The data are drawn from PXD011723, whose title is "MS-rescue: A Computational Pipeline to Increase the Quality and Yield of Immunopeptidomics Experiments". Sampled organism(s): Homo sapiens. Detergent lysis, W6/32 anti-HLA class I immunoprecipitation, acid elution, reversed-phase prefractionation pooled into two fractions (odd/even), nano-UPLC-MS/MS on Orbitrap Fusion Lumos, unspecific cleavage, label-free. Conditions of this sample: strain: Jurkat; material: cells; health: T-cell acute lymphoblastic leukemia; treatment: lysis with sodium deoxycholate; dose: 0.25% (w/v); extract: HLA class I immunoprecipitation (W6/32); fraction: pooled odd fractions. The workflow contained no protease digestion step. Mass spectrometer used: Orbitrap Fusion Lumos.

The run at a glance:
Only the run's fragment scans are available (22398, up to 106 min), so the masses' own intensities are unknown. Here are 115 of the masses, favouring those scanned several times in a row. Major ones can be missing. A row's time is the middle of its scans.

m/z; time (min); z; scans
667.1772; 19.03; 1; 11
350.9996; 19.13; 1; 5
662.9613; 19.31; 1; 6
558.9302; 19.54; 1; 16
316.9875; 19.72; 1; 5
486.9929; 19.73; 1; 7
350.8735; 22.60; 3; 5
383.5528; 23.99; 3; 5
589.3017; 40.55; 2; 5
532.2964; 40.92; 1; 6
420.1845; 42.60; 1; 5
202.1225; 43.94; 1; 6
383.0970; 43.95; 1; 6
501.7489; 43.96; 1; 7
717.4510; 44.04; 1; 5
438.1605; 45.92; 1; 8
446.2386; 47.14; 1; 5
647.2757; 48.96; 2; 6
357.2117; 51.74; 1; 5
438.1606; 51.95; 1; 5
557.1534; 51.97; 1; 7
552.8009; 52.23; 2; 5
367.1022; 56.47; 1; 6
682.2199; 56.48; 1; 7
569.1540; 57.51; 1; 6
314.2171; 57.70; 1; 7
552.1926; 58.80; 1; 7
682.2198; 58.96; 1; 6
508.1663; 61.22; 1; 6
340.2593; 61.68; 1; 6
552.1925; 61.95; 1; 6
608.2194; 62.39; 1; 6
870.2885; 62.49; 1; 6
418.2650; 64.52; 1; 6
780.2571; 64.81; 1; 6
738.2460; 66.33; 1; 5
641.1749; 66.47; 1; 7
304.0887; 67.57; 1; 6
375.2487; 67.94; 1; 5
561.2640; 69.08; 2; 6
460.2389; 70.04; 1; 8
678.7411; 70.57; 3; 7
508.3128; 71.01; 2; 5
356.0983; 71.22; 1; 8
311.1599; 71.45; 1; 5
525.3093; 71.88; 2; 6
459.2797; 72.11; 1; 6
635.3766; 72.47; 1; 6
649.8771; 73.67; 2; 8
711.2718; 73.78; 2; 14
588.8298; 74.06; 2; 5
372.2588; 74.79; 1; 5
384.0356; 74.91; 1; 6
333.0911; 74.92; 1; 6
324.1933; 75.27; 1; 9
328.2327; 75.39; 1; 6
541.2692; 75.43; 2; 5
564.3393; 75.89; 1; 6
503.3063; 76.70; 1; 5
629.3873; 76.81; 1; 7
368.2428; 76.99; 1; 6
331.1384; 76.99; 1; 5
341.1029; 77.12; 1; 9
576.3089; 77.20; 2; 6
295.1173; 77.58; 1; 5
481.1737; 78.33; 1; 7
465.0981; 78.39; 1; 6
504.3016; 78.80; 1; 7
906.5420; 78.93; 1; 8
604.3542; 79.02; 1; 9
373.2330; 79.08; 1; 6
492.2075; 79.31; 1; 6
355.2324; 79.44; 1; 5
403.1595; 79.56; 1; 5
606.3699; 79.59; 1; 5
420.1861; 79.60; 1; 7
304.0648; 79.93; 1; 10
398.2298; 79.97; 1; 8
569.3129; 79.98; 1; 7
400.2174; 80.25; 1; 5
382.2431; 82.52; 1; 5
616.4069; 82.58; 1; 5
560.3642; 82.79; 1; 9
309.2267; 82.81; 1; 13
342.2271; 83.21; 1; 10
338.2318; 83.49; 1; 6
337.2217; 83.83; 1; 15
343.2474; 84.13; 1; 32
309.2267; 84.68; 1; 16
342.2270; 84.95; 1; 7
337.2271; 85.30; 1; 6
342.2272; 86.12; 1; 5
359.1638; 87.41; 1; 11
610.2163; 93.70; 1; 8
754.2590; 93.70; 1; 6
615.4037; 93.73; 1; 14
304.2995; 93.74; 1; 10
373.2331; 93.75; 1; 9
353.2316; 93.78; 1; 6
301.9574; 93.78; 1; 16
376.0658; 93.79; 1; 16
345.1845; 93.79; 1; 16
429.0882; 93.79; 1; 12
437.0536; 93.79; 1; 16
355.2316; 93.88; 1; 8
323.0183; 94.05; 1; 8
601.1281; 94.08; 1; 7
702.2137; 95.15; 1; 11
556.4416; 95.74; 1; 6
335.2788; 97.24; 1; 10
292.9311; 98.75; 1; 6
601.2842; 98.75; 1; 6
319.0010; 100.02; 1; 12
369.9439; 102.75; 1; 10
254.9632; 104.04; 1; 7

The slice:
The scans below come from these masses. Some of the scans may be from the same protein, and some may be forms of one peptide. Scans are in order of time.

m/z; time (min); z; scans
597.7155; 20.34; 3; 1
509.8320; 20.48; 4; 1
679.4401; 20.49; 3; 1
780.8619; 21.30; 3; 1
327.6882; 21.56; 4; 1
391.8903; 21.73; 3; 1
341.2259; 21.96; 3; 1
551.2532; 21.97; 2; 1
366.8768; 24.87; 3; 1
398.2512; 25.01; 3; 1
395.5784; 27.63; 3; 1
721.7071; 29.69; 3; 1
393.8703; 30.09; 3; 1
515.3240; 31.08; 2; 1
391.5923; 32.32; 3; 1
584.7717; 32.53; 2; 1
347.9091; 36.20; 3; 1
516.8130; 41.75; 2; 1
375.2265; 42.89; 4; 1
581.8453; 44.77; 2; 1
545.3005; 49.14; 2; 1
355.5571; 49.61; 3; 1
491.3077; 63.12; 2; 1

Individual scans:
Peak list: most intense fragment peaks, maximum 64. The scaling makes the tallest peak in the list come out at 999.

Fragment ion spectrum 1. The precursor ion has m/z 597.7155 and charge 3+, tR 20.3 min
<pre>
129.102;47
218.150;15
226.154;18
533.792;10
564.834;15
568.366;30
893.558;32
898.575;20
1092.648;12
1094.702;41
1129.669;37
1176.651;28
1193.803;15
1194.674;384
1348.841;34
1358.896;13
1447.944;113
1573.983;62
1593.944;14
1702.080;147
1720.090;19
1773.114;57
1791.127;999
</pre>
Labelled peaks: 218.15 y2; 893.56 b9; 898.58 y9; 1092.65 b12; 1094.70 y11; 1348.84 b14; 1447.94 y14; 1573.98 b16; 1702.08 b17; 1791.13 precursor
First choice: GGTKPKKPVGAAKKPKKA - high
Source protein: Histone H1.2 (H1-2, P16403)

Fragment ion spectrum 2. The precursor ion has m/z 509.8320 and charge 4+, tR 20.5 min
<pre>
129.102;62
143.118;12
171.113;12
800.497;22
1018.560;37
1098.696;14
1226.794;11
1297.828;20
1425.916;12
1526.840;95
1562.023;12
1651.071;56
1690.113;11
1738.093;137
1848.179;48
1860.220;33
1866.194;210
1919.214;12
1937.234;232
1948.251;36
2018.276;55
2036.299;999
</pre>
Labelled peaks: 143.12 a2; 171.11 b2; 800.50 y8; 1098.70 y11; 1226.79 y12; 1297.83 y13; 1425.92 y14; 1651.07 y16; 1738.09 y17; 1848.18 y18-H2O; 1860.22 b18; 1866.19 y18; 1919.21 y19-H2O; 1937.23 y19; 2036.30 precursor
First choice: VAKSPKKAKVAKPKKAAKSA - very high
Source protein: Histone H1.2 (H1-2, P16403)

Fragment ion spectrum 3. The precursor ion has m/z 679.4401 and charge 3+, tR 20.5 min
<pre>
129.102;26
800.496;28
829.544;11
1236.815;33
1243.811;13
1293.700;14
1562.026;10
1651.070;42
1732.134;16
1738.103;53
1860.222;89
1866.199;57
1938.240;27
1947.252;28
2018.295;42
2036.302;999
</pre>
The same neutral mass as scan 2, in a different charge state and at about the same time. The peaks in common include scan 2's b18, y8, y16, y17 and y18.
Labelled peaks: 800.50 y8; 1236.82 b12; 1651.07 y16; 1732.13 b17; 1738.10 y17; 1860.22 b18; 1866.20 y18; 1947.25 b19; 2036.30 precursor
First choice: VAKSPKKAKVAKPKKAAKSA - high
Source protein: Histone H1.2 (H1-2, P16403)

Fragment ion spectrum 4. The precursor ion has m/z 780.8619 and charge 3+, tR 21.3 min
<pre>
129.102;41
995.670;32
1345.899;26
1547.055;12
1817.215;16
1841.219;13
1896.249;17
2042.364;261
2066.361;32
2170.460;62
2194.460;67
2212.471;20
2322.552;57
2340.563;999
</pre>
Labelled peaks: 129.10 y1-H2O; 995.67 y9; 1345.90 b13; 1547.06 y14; 1817.22 y17; 1841.22 b18; 2042.36 y19; 2066.36 b20; 2170.46 y20; 2194.46 b21; 2340.56 precursor
First choice: AVKPKAAKPKVVKPKKAAPKKK - moderate or KAVKPKAAKPKVVKPKKAAPKK - very low
The fragments do not clearly separate these candidates.
Source protein: Histone H1.2 (H1-2, P16403), if the peptide is right

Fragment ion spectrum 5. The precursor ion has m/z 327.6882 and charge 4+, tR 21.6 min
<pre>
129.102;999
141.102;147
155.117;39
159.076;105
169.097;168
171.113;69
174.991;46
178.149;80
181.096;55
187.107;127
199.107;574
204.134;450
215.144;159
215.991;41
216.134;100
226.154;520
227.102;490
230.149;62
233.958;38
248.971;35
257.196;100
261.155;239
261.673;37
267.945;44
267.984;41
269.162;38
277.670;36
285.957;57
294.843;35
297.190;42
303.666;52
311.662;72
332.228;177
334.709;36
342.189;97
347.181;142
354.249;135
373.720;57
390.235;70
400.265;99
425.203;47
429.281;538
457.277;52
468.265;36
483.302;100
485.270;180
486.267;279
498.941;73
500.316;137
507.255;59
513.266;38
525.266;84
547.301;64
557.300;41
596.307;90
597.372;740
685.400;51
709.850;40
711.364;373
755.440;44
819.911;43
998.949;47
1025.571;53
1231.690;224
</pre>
Labelled peaks: 141.10 internal AP-CO; 159.08 internal SA; 169.10 internal AP; 187.11 y2-NH3; 199.11 a2; 204.13 y2; 215.14 y4 2+; 216.13 internal KS; 226.15 internal PK; 227.10 b2; 230.15 internal TK; 257.20 internal KK; 297.19 internal APK; 311.66 b6-H2O 2+; 332.23 y3; 334.71 y7 2+; 347.18 b7-H2O 2+; 354.25 internal PKK; 425.20 b4; 429.28 y4; 485.27 internal PTKSA; 500.32 y5; 597.37 y6; 711.36 b7; 755.44 y8
First choice: PEPTKSAPAPKKG - very high
Source protein: Histone H2B type 1-D (H2BC5, P58876)

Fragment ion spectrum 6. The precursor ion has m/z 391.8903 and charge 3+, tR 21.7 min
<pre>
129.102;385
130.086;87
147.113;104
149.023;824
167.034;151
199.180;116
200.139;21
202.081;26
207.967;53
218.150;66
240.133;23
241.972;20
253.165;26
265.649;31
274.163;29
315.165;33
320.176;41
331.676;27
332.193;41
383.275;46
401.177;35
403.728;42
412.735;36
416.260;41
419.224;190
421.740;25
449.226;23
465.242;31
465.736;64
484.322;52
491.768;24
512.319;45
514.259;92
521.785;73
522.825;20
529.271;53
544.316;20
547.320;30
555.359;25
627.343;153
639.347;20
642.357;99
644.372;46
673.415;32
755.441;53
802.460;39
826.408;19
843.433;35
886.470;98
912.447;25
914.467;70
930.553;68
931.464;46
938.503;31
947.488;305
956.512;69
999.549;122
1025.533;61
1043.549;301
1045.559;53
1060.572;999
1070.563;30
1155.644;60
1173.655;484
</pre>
Labelled peaks: 129.10 y1-H2O; 130.09 y1-NH3; 147.11 y1; 199.18 a2; 200.14 y2-H2O; 202.08 internal SN; 218.15 y2; 265.65 y5-NH3 2+; 274.16 y5 2+; 315.17 y3-NH3; 331.68 y6 2+; 332.19 y3; 383.28 b3; 401.18 internal RED; 412.74 b7-H2O 2+; 419.22 y4; 421.74 b7 2+; 465.24 y8-H2O 2+; 465.74 y8-NH3 2+; 484.32 a4; 512.32 b4; 514.26 internal IRED; 521.79 y9-H2O 2+; 529.27 internal REDK; 547.32 y5; 627.34 b5; 755.44 b6; 938.50 b8-H2O; 947.49 y8; 956.51 b8; 1043.55 y9-NH3; 1060.57 y9; 1173.66 precursor
First choice: LIREDKSNAK - very high
Source protein: E3 ubiquitin-protein ligase UHRF1 (UHRF1, Q96T88)

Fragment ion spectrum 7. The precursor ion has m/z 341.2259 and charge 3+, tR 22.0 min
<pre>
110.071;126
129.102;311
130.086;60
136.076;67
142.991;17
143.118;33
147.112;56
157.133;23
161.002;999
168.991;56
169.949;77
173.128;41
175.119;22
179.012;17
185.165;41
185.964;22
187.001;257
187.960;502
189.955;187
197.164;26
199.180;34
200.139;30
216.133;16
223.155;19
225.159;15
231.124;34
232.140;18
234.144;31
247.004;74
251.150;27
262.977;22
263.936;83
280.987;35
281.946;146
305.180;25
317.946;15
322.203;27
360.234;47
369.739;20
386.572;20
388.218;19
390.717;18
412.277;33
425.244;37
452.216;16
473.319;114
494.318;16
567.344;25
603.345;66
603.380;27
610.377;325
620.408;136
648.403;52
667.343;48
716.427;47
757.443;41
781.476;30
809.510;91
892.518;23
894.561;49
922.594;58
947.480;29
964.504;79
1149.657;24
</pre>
Labelled peaks: 110.07 H immonium; 175.12 y1; 185.17 a2; 232.14 y2; 360.23 y3; 369.74 y6 2+; 473.32 y4; 610.38 y5; 809.51 y7; 922.59 y8
First choice: VIAKHLKGR - very high
Source protein: Transcriptional activator Myb (MYB, P10242)

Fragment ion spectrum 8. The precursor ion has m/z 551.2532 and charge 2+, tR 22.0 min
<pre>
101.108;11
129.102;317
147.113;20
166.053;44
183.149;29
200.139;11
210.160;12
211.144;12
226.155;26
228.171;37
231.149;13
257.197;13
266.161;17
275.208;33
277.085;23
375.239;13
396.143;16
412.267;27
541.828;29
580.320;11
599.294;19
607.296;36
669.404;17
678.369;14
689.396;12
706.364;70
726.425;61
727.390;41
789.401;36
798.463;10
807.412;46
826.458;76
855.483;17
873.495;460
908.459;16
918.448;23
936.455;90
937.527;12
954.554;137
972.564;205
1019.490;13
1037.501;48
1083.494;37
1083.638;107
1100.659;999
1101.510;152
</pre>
Labelled peaks: 166.05 y1; 277.09 y2-H2O; 396.14 y3; 607.30 b5; 678.37 a6; 706.36 b6; 789.40 b7-H2O; 807.41 b7; 908.46 a8; 918.45 b8-H2O; 936.46 b8
First choice: SPRHEVTEM[Oxidation] - high
Source protein: T cell receptor beta variable 12-3 (TRBV12-3, P01733) (or a close relative)
Probably co-isolated: KVFGGTVHKK, 2+, precursor 550.83. Ions: 147.11 y1; 228.17 b2; 275.21 y2; 375.24 b3; 412.27 y3; 669.40 y6; 689.40 b7; 726.43 y7; 826.46 b8; 873.50 y8; 954.55 b9; 972.56 y9

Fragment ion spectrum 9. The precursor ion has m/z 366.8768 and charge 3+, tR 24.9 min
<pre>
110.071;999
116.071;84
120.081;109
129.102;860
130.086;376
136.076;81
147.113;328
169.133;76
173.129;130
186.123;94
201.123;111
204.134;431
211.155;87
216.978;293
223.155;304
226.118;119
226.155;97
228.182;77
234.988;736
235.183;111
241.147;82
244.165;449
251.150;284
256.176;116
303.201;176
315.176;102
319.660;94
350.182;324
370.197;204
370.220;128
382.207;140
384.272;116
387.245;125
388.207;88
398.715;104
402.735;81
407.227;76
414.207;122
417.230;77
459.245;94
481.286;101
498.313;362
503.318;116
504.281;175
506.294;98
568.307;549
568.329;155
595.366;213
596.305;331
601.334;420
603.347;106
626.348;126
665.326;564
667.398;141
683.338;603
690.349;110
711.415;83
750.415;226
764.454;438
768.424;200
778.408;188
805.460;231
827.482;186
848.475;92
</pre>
Labelled peaks: 110.07 H immonium; 129.10 y1-H2O; 130.09 y1-NH3; 147.11 y1; 186.12 y2-H2O; 204.13 y2; 223.16 a2; 251.15 b2; 303.20 y3; 370.20 b3-H2O; 388.21 b3; 398.72 b7 2+; 459.25 b4; 481.29 y9 2+; 503.32 y5; 568.31 a5; 596.31 b5; 665.33 b6-H2O; 683.34 b6; 711.42 y7; 778.41 b7-H2O; 848.48 y8
First choice: HLHAHSLVGK - very high
Source protein: Nuclear factor NF-kappa-B p105 subunit (NFKB1, P19838)

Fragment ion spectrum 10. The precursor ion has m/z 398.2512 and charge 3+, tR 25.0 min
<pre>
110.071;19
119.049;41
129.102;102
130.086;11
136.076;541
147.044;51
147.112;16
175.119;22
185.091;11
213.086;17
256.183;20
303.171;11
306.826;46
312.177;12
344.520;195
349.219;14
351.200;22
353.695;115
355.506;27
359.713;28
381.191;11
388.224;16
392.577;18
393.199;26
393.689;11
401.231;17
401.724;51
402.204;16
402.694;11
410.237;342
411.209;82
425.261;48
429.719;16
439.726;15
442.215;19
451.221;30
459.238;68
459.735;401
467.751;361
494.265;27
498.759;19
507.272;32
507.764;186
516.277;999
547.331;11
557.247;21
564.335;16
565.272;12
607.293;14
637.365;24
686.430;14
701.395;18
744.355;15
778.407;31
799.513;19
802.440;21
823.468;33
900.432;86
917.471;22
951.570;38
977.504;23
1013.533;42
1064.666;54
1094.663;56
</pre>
Labelled peaks: 129.10 y1-H2O; 130.09 y1-NH3; 147.11 y1; 359.71 y6-H2O 2+; 392.58 precursor-NH3 3+; 637.37 y5; 823.47 y7; 951.57 y8; 1064.67 y9
First choice: KLKSVSFKQK - high
Source protein: Retroelement silencing factor 1 (RESF1, Q9HCM1)

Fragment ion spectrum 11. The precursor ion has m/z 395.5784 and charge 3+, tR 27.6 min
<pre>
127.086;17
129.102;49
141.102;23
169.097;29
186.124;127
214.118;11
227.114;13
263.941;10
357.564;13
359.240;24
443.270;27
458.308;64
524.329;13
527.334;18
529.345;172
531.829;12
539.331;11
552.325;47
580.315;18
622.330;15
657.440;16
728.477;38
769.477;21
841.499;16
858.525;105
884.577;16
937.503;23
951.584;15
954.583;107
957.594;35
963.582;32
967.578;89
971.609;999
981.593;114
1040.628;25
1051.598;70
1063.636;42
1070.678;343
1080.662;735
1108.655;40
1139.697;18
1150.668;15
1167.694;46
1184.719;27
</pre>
Labelled peaks: 186.12 a2; 214.12 b2; 357.56 y10 3+; 359.24 y3; 443.27 internal SRAK; 458.31 y4; 527.33 y10-NH3 2+; 529.35 y5; 657.44 y6; 728.48 y7; 884.58 y8; 954.58 y9-NH3; 971.61 y9; 1070.68 y10; 1184.72 precursor
First choice: NVSRAKAVRAL - very high
Source protein: Nascent polypeptide-associated complex subunit alpha (NACA, Q13765) (or a close relative)

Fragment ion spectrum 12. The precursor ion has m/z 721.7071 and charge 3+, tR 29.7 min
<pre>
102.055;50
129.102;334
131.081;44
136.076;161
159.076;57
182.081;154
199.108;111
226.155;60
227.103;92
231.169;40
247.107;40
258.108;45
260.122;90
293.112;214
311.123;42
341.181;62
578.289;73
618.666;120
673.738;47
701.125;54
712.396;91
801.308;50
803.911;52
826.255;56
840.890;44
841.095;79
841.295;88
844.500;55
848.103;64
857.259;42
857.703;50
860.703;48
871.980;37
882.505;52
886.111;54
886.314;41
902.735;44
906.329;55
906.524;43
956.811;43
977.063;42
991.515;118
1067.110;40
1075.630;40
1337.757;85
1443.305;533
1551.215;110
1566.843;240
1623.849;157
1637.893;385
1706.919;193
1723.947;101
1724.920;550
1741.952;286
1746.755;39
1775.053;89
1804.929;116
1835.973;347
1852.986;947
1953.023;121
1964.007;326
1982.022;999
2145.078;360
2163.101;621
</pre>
Labelled peaks: 102.06 E immonium; 131.08 a2; 136.08 Y immonium; 159.08 b2; 182.08 y1; 226.16 internal PK; 258.11 internal QE; 260.12 b3; 293.11 y2-H2O; 311.12 y2; 341.18 b4-H2O; 712.40 b8; 991.52 b21 2+; 1337.76 b15; 1566.84 b17; 1637.89 b18; 1706.92 b19-H2O; 1724.92 b19; 1804.93 y18; 1835.97 b20-NH3; 1852.99 b20; 1964.01 b21-H2O; 1982.02 b21; 2163.10 precursor
First choice: SATVGPKAPSGGKKATQASQEY - high
Source protein: Histone H2AX (H2AX, P16104)

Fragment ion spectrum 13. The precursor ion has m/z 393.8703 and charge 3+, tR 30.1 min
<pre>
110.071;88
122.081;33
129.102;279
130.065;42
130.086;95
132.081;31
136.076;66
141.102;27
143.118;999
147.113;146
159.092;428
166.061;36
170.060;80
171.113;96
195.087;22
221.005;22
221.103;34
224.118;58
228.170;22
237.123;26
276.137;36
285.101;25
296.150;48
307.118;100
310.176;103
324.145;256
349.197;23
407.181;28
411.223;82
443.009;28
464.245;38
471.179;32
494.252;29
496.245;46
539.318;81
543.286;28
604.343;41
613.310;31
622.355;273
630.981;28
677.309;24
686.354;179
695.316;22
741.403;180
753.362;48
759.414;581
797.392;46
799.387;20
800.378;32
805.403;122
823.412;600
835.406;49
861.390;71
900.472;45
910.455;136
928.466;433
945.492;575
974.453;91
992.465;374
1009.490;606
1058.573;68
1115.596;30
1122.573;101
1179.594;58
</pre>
Labelled peaks: 110.07 H immonium; 129.10 y1-H2O; 130.09 y1-NH3; 136.08 Y immonium; 143.12 a2; 147.11 y1; 159.09 W immonium; 171.11 b2; 276.14 internal M[Oxidation]K; 285.10 internal HM[Oxidation]; 296.15 internal WH-CO; 310.18 y2; 324.15 internal WH; 411.22 y3; 471.18 internal WHM[Oxidation]; 494.25 b4; 496.25 y7-H2O 2+; 539.32 y4; 622.36 y5-CH4SO; 686.35 y5; 759.41 y6-CH4SO; 805.40 y6-H2O; 823.41 y6; 945.49 y7-CH4SO; 992.47 y7-NH3; 1009.49 y7; 1058.57 y8-CH4SO; 1122.57 y8; 1179.59 precursor
First choice: GLWHM[Oxidation]KTYK - very high
Source protein: Malignant T-cell-amplified sequence 1 (MCTS1, Q9ULC4) (or a close relative)

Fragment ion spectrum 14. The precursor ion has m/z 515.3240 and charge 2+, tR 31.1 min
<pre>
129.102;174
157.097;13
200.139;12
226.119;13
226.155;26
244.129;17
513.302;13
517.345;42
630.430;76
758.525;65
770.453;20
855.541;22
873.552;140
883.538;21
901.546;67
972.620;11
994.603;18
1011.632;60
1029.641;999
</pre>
Labelled peaks: 129.10 a2; 157.10 b2; 244.13 a3; 513.30 b5; 517.35 y4; 630.43 y5; 758.53 y6; 770.45 b7; 855.54 y7-H2O; 873.55 y7; 883.54 b8; 972.62 y8; 1029.64 precursor
First choice: GVDKLTRLK - very high
Source protein: Protein phosphatase 1 regulatory subunit 7 (PPP1R7, Q15435)

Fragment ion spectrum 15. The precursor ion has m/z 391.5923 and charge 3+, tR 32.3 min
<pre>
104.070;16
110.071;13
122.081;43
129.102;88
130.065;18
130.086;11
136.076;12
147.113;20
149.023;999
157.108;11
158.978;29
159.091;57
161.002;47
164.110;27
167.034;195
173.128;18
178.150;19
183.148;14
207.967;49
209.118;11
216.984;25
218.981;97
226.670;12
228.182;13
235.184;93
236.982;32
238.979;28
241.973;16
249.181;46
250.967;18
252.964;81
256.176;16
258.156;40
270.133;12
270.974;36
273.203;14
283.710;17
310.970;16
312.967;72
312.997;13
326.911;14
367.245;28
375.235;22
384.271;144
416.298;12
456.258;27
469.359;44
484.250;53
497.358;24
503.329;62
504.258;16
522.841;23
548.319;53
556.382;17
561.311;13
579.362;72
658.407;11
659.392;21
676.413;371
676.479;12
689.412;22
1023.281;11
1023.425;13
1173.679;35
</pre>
Labelled peaks: 129.10 y1-H2O; 130.09 y1-NH3; 136.08 Y immonium; 147.11 y1; 228.18 a2; 249.18 b4 2+; 256.18 b2; 367.25 b3-NH3; 384.27 b3; 469.36 a4; 497.36 b4; 579.36 y4; 659.39 y5-NH3; 676.41 y5
First choice: RVKIPLRYK - very high
Source protein: Adenosine receptor A1 (ADORA1, P30542)

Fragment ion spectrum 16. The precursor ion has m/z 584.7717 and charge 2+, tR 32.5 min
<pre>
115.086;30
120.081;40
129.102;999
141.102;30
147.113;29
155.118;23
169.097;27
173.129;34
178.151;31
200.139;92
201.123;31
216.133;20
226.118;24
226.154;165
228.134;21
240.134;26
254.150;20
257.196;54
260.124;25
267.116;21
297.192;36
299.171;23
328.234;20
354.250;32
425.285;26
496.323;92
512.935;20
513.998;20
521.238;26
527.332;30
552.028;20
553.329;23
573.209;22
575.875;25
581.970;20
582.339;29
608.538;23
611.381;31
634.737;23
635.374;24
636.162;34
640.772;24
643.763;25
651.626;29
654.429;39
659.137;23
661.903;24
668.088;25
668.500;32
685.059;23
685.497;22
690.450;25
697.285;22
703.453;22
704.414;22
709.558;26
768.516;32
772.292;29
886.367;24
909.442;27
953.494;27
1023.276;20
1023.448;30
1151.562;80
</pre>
Labelled peaks: no ion series assigned
First choice: no reliable match

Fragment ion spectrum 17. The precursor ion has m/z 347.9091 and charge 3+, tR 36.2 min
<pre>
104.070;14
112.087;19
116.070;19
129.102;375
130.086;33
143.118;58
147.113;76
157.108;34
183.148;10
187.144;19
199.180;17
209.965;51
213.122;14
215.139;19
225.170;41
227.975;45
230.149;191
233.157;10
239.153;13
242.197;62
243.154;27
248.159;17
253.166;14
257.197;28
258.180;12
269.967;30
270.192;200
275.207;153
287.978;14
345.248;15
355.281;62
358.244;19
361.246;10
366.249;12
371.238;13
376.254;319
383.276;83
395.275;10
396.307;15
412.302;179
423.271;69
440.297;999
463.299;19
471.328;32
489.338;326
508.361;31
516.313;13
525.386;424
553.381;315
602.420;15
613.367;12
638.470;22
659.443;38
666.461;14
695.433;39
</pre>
Labelled peaks: 112.09 R-NH3 immonium; 129.10 y1-H2O; 130.09 y1-NH3; 147.11 y1; 187.14 internal IT-CO; 215.14 internal IT; 230.15 internal TK; 242.20 a2; 253.17 b2-NH3; 257.20 y2-H2O; 258.18 y2-NH3; 270.19 b2; 275.21 y2; 355.28 a3; 358.24 y3-H2O; 366.25 b3-NH3; 376.25 y3; 383.28 b3; 412.30 a4; 423.27 b4-NH3; 440.30 b4; 471.33 y4-H2O; 489.34 y4; 525.39 a5; 553.38 b5; 602.42 y5; 638.47 a6; 659.44 y6; 666.46 b6
First choice: RLLGIITKK - very high
Source protein: H(+)/Cl(-) exchange transporter 3 (CLCN3, P51790) (or a close relative)

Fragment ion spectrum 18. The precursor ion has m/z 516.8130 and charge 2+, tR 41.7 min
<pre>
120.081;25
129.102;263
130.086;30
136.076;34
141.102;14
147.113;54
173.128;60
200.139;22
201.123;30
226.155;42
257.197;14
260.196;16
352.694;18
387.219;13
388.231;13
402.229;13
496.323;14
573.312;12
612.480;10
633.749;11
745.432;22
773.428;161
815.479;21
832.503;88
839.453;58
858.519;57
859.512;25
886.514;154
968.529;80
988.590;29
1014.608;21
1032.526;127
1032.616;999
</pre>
Labelled peaks: 120.08 F immonium; 129.10 y1-H2O; 130.09 y1-NH3; 147.11 y1; 173.13 a2; 201.12 b2; 260.20 y2; 387.22 b7 2+; 745.43 a7; 773.43 b7; 815.48 y7-NH3; 832.50 y7; 858.52 a8; 886.51 b8; 1032.62 precursor
First choice: TVFRTPAIK - high
Source protein: Transcriptional activator Myb (MYB, P10242)

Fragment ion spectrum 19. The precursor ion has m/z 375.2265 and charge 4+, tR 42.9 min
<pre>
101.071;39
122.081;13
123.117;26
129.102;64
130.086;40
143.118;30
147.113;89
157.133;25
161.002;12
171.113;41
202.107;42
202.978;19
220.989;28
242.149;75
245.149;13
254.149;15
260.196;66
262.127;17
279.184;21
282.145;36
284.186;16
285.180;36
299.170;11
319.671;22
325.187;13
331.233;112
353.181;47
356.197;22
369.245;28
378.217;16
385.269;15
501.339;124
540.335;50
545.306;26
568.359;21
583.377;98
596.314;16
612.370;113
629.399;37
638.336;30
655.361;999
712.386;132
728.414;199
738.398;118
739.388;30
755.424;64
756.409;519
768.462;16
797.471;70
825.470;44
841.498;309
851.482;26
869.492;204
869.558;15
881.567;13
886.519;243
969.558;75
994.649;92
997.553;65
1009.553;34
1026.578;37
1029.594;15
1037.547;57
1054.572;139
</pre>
Labelled peaks: 101.07 Q immonium; 129.10 y1-H2O; 130.09 y1-NH3; 143.12 internal GI-CO; 147.11 y1; 171.11 internal GI; 242.15 internal LQ; 260.20 y2; 299.17 internal LQG; 319.67 b6-NH3 2+; 331.23 y3; 501.34 y5; 540.34 b5; 612.37 y6-NH3; 629.40 y6; 638.34 b6-NH3; 655.36 b6; 728.41 a7; 738.40 b7-H2O; 739.39 b7-NH3; 756.41 b7; 841.50 a8; 851.48 b8-H2O; 869.49 b8; 969.56 a9; 997.55 b9; 1026.58 a10; 1037.55 b10-NH3; 1054.57 b10
First choice: RVRAGDTLQGIALK - very high
Source protein: LysM and putative peptidoglycan-binding domain-containing protein 2 (LYSMD2, Q8IV50)

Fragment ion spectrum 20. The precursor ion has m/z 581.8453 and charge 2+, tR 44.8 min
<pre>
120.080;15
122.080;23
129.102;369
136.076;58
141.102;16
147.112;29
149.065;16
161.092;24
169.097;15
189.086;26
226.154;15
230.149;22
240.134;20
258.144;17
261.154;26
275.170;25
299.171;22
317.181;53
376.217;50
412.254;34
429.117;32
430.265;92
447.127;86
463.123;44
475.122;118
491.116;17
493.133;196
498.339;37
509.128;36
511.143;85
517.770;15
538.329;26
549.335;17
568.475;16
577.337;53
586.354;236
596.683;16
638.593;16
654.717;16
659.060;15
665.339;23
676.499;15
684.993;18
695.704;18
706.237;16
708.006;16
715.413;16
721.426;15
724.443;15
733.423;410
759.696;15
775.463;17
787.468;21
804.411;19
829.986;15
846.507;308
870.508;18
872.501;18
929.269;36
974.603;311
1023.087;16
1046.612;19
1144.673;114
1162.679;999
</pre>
Labelled peaks: 120.08 F immonium; 129.10 y1-H2O; 147.11 y1; 161.09 a2; 189.09 b2; 258.14 y2-NH3; 275.17 y2; 299.17 b3-H2O; 317.18 b3; 376.22 y3; 412.25 b4-H2O; 430.27 b4; 538.33 y9 2+; 549.34 a5; 577.34 b5; 586.35 y5; 715.41 y6-H2O; 733.42 y6; 787.47 b7; 846.51 y7; 870.51 b8-H2O; 974.60 y8; 1162.68 precursor
First choice: STKIFPLTQK - very high
Source protein: Retroelement silencing factor 1 (RESF1, Q9HCM1)

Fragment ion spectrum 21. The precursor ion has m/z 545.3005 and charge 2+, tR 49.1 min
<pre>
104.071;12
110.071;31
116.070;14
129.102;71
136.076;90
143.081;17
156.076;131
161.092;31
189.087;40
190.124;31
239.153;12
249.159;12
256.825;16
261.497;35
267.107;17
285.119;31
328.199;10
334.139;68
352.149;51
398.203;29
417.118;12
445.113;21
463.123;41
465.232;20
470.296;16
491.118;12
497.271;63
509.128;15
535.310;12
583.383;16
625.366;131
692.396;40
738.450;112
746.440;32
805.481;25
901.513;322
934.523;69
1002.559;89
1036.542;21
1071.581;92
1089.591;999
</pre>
Labelled peaks: 110.07 H immonium; 136.08 Y immonium; 156.08 y1; 161.09 a2; 189.09 b2; 267.11 y2-H2O; 285.12 y2; 334.14 b3-H2O; 352.15 b3; 398.20 y3; 465.23 b4; 470.30 internal KVLE; 497.27 y4; 625.37 y5; 692.40 b6; 738.45 y6; 805.48 b7; 901.51 y7; 934.52 b8; 1002.56 y8; 1089.59 precursor
First choice: STYLKVLEH - very high
Source protein: Kinesin-like protein KIF24 (KIF24, Q5T7B8)

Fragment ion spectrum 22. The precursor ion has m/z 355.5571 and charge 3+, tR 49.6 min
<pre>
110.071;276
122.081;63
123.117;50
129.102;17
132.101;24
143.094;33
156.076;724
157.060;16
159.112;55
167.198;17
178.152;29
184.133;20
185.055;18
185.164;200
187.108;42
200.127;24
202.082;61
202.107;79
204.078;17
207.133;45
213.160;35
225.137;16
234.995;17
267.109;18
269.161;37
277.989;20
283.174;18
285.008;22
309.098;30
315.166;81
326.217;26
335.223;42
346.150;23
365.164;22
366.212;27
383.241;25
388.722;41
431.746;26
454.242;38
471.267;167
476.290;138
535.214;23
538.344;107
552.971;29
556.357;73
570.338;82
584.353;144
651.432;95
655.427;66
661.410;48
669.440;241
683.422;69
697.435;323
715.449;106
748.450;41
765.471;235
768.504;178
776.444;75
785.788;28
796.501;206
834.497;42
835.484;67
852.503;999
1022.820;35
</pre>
Labelled peaks: 110.07 H immonium; 156.08 y1; 159.11 internal VS-CO; 185.16 a2; 187.11 internal VS; 202.08 internal SN; 213.16 b2; 269.16 y2; 315.17 internal SNI; 326.22 y5 2+; 383.24 y6 2+; 471.27 internal SNIR; 476.29 y8 2+; 538.34 y4; 651.43 y5; 655.43 a6; 683.42 b6; 748.45 y6-NH3; 765.47 y6; 768.50 a7; 796.50 b7; 834.50 y7-H2O; 835.48 y7-NH3; 852.50 y7
First choice: IVSNIRLLH - very high
Source protein: Golgi pH regulator A (GPR89A, B7ZAQ6)

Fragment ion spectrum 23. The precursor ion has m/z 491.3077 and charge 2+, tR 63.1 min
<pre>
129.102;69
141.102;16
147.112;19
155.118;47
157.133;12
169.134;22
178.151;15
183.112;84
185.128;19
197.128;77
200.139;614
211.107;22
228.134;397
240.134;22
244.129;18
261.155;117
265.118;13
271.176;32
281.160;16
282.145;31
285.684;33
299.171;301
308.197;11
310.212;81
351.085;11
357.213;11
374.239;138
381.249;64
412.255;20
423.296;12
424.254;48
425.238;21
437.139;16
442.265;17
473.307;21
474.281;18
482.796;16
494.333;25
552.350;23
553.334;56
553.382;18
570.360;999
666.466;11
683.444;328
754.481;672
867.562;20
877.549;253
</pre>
Labelled peaks: 129.10 y1-H2O; 147.11 y1; 157.13 internal LA-CO; 169.13 internal PV-CO; 185.13 internal LA; 197.13 internal PV; 200.14 a2; 211.11 b2-NH3; 228.13 b2; 244.13 y2-NH3; 261.16 y2; 271.18 a3; 281.16 b3-H2O; 282.15 b3-NH3; 285.68 y5 2+; 299.17 b3; 310.21 internal IPV; 357.21 y3-NH3; 374.24 y3; 381.25 internal AIPV; 412.26 b4; 423.30 internal IPVI; 424.25 internal PVIN; 473.31 y4; 482.80 precursor-NH3 2+; 553.33 y5-NH3; 570.36 y5; 683.44 y6; 754.48 y7; 867.56 y8
First choice: NLAIPVINK - very high
Source protein: Rap1 GTPase-GDP dissociation stimulator 1 (RAP1GDS1, P52306)

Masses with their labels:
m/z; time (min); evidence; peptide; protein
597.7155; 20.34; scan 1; GGTKPKKPVGAAKKPKKA; H1-2
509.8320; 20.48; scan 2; VAKSPKKAKVAKPKKAAKSA; H1-2
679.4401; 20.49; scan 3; VAKSPKKAKVAKPKKAAKSA; H1-2
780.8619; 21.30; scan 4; AVKPKAAKPKVVKPKKAAPKKK (uncertain); H1-2, if the peptide is right
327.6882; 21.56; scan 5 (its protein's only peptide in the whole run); PEPTKSAPAPKKG; H2BC5 (rests on one peptide)
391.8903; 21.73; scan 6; LIREDKSNAK; UHRF1
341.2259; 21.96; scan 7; VIAKHLKGR; MYB
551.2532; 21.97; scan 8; SPRHEVTEM[Oxidation]; TRBV12-3 (or a close relative)
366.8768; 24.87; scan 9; HLHAHSLVGK; NFKB1
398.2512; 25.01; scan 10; KLKSVSFKQK; RESF1
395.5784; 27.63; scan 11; NVSRAKAVRAL; NACA (or a close relative)
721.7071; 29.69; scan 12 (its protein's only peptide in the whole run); SATVGPKAPSGGKKATQASQEY; H2AX (rests on one peptide)
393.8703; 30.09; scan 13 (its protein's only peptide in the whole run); GLWHM[Oxidation]KTYK; MCTS1 (or a close relative) (rests on one peptide)
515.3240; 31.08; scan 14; GVDKLTRLK; PPP1R7
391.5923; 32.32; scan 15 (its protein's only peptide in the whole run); RVKIPLRYK; ADORA1 (rests on one peptide)
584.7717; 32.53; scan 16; unlabelled; -
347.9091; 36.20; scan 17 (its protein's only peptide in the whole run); RLLGIITKK; CLCN3 (or a close relative) (rests on one peptide)
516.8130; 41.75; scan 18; TVFRTPAIK; MYB
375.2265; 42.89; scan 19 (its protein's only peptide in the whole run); RVRAGDTLQGIALK; LYSMD2 (rests on one peptide)
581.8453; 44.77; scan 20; STKIFPLTQK; RESF1
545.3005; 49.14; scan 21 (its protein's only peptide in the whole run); STYLKVLEH; KIF24 (rests on one peptide)
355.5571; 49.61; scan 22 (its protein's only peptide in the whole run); IVSNIRLLH; GPR89A (rests on one peptide)
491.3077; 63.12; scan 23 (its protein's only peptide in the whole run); NLAIPVINK; RAP1GDS1 (rests on one peptide)

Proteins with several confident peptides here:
- Scans 1, 2 and 3: 2 peptides of Histone H1.2 (H1-2, P16403). These scans cover residues 124-141 and 170-189 of its 213 residues. Scan 4 may belong here too.
- Scans 7 and 18: 2 peptides of Transcriptional activator Myb (MYB, P10242). These scans cover residues 117-125 and 448-456 of its 640 residues.
- Scans 10 and 20: 2 peptides of Retroelement silencing factor 1 (RESF1, Q9HCM1). These scans cover residues 828-837 and 1365-1374 of its 1747 residues.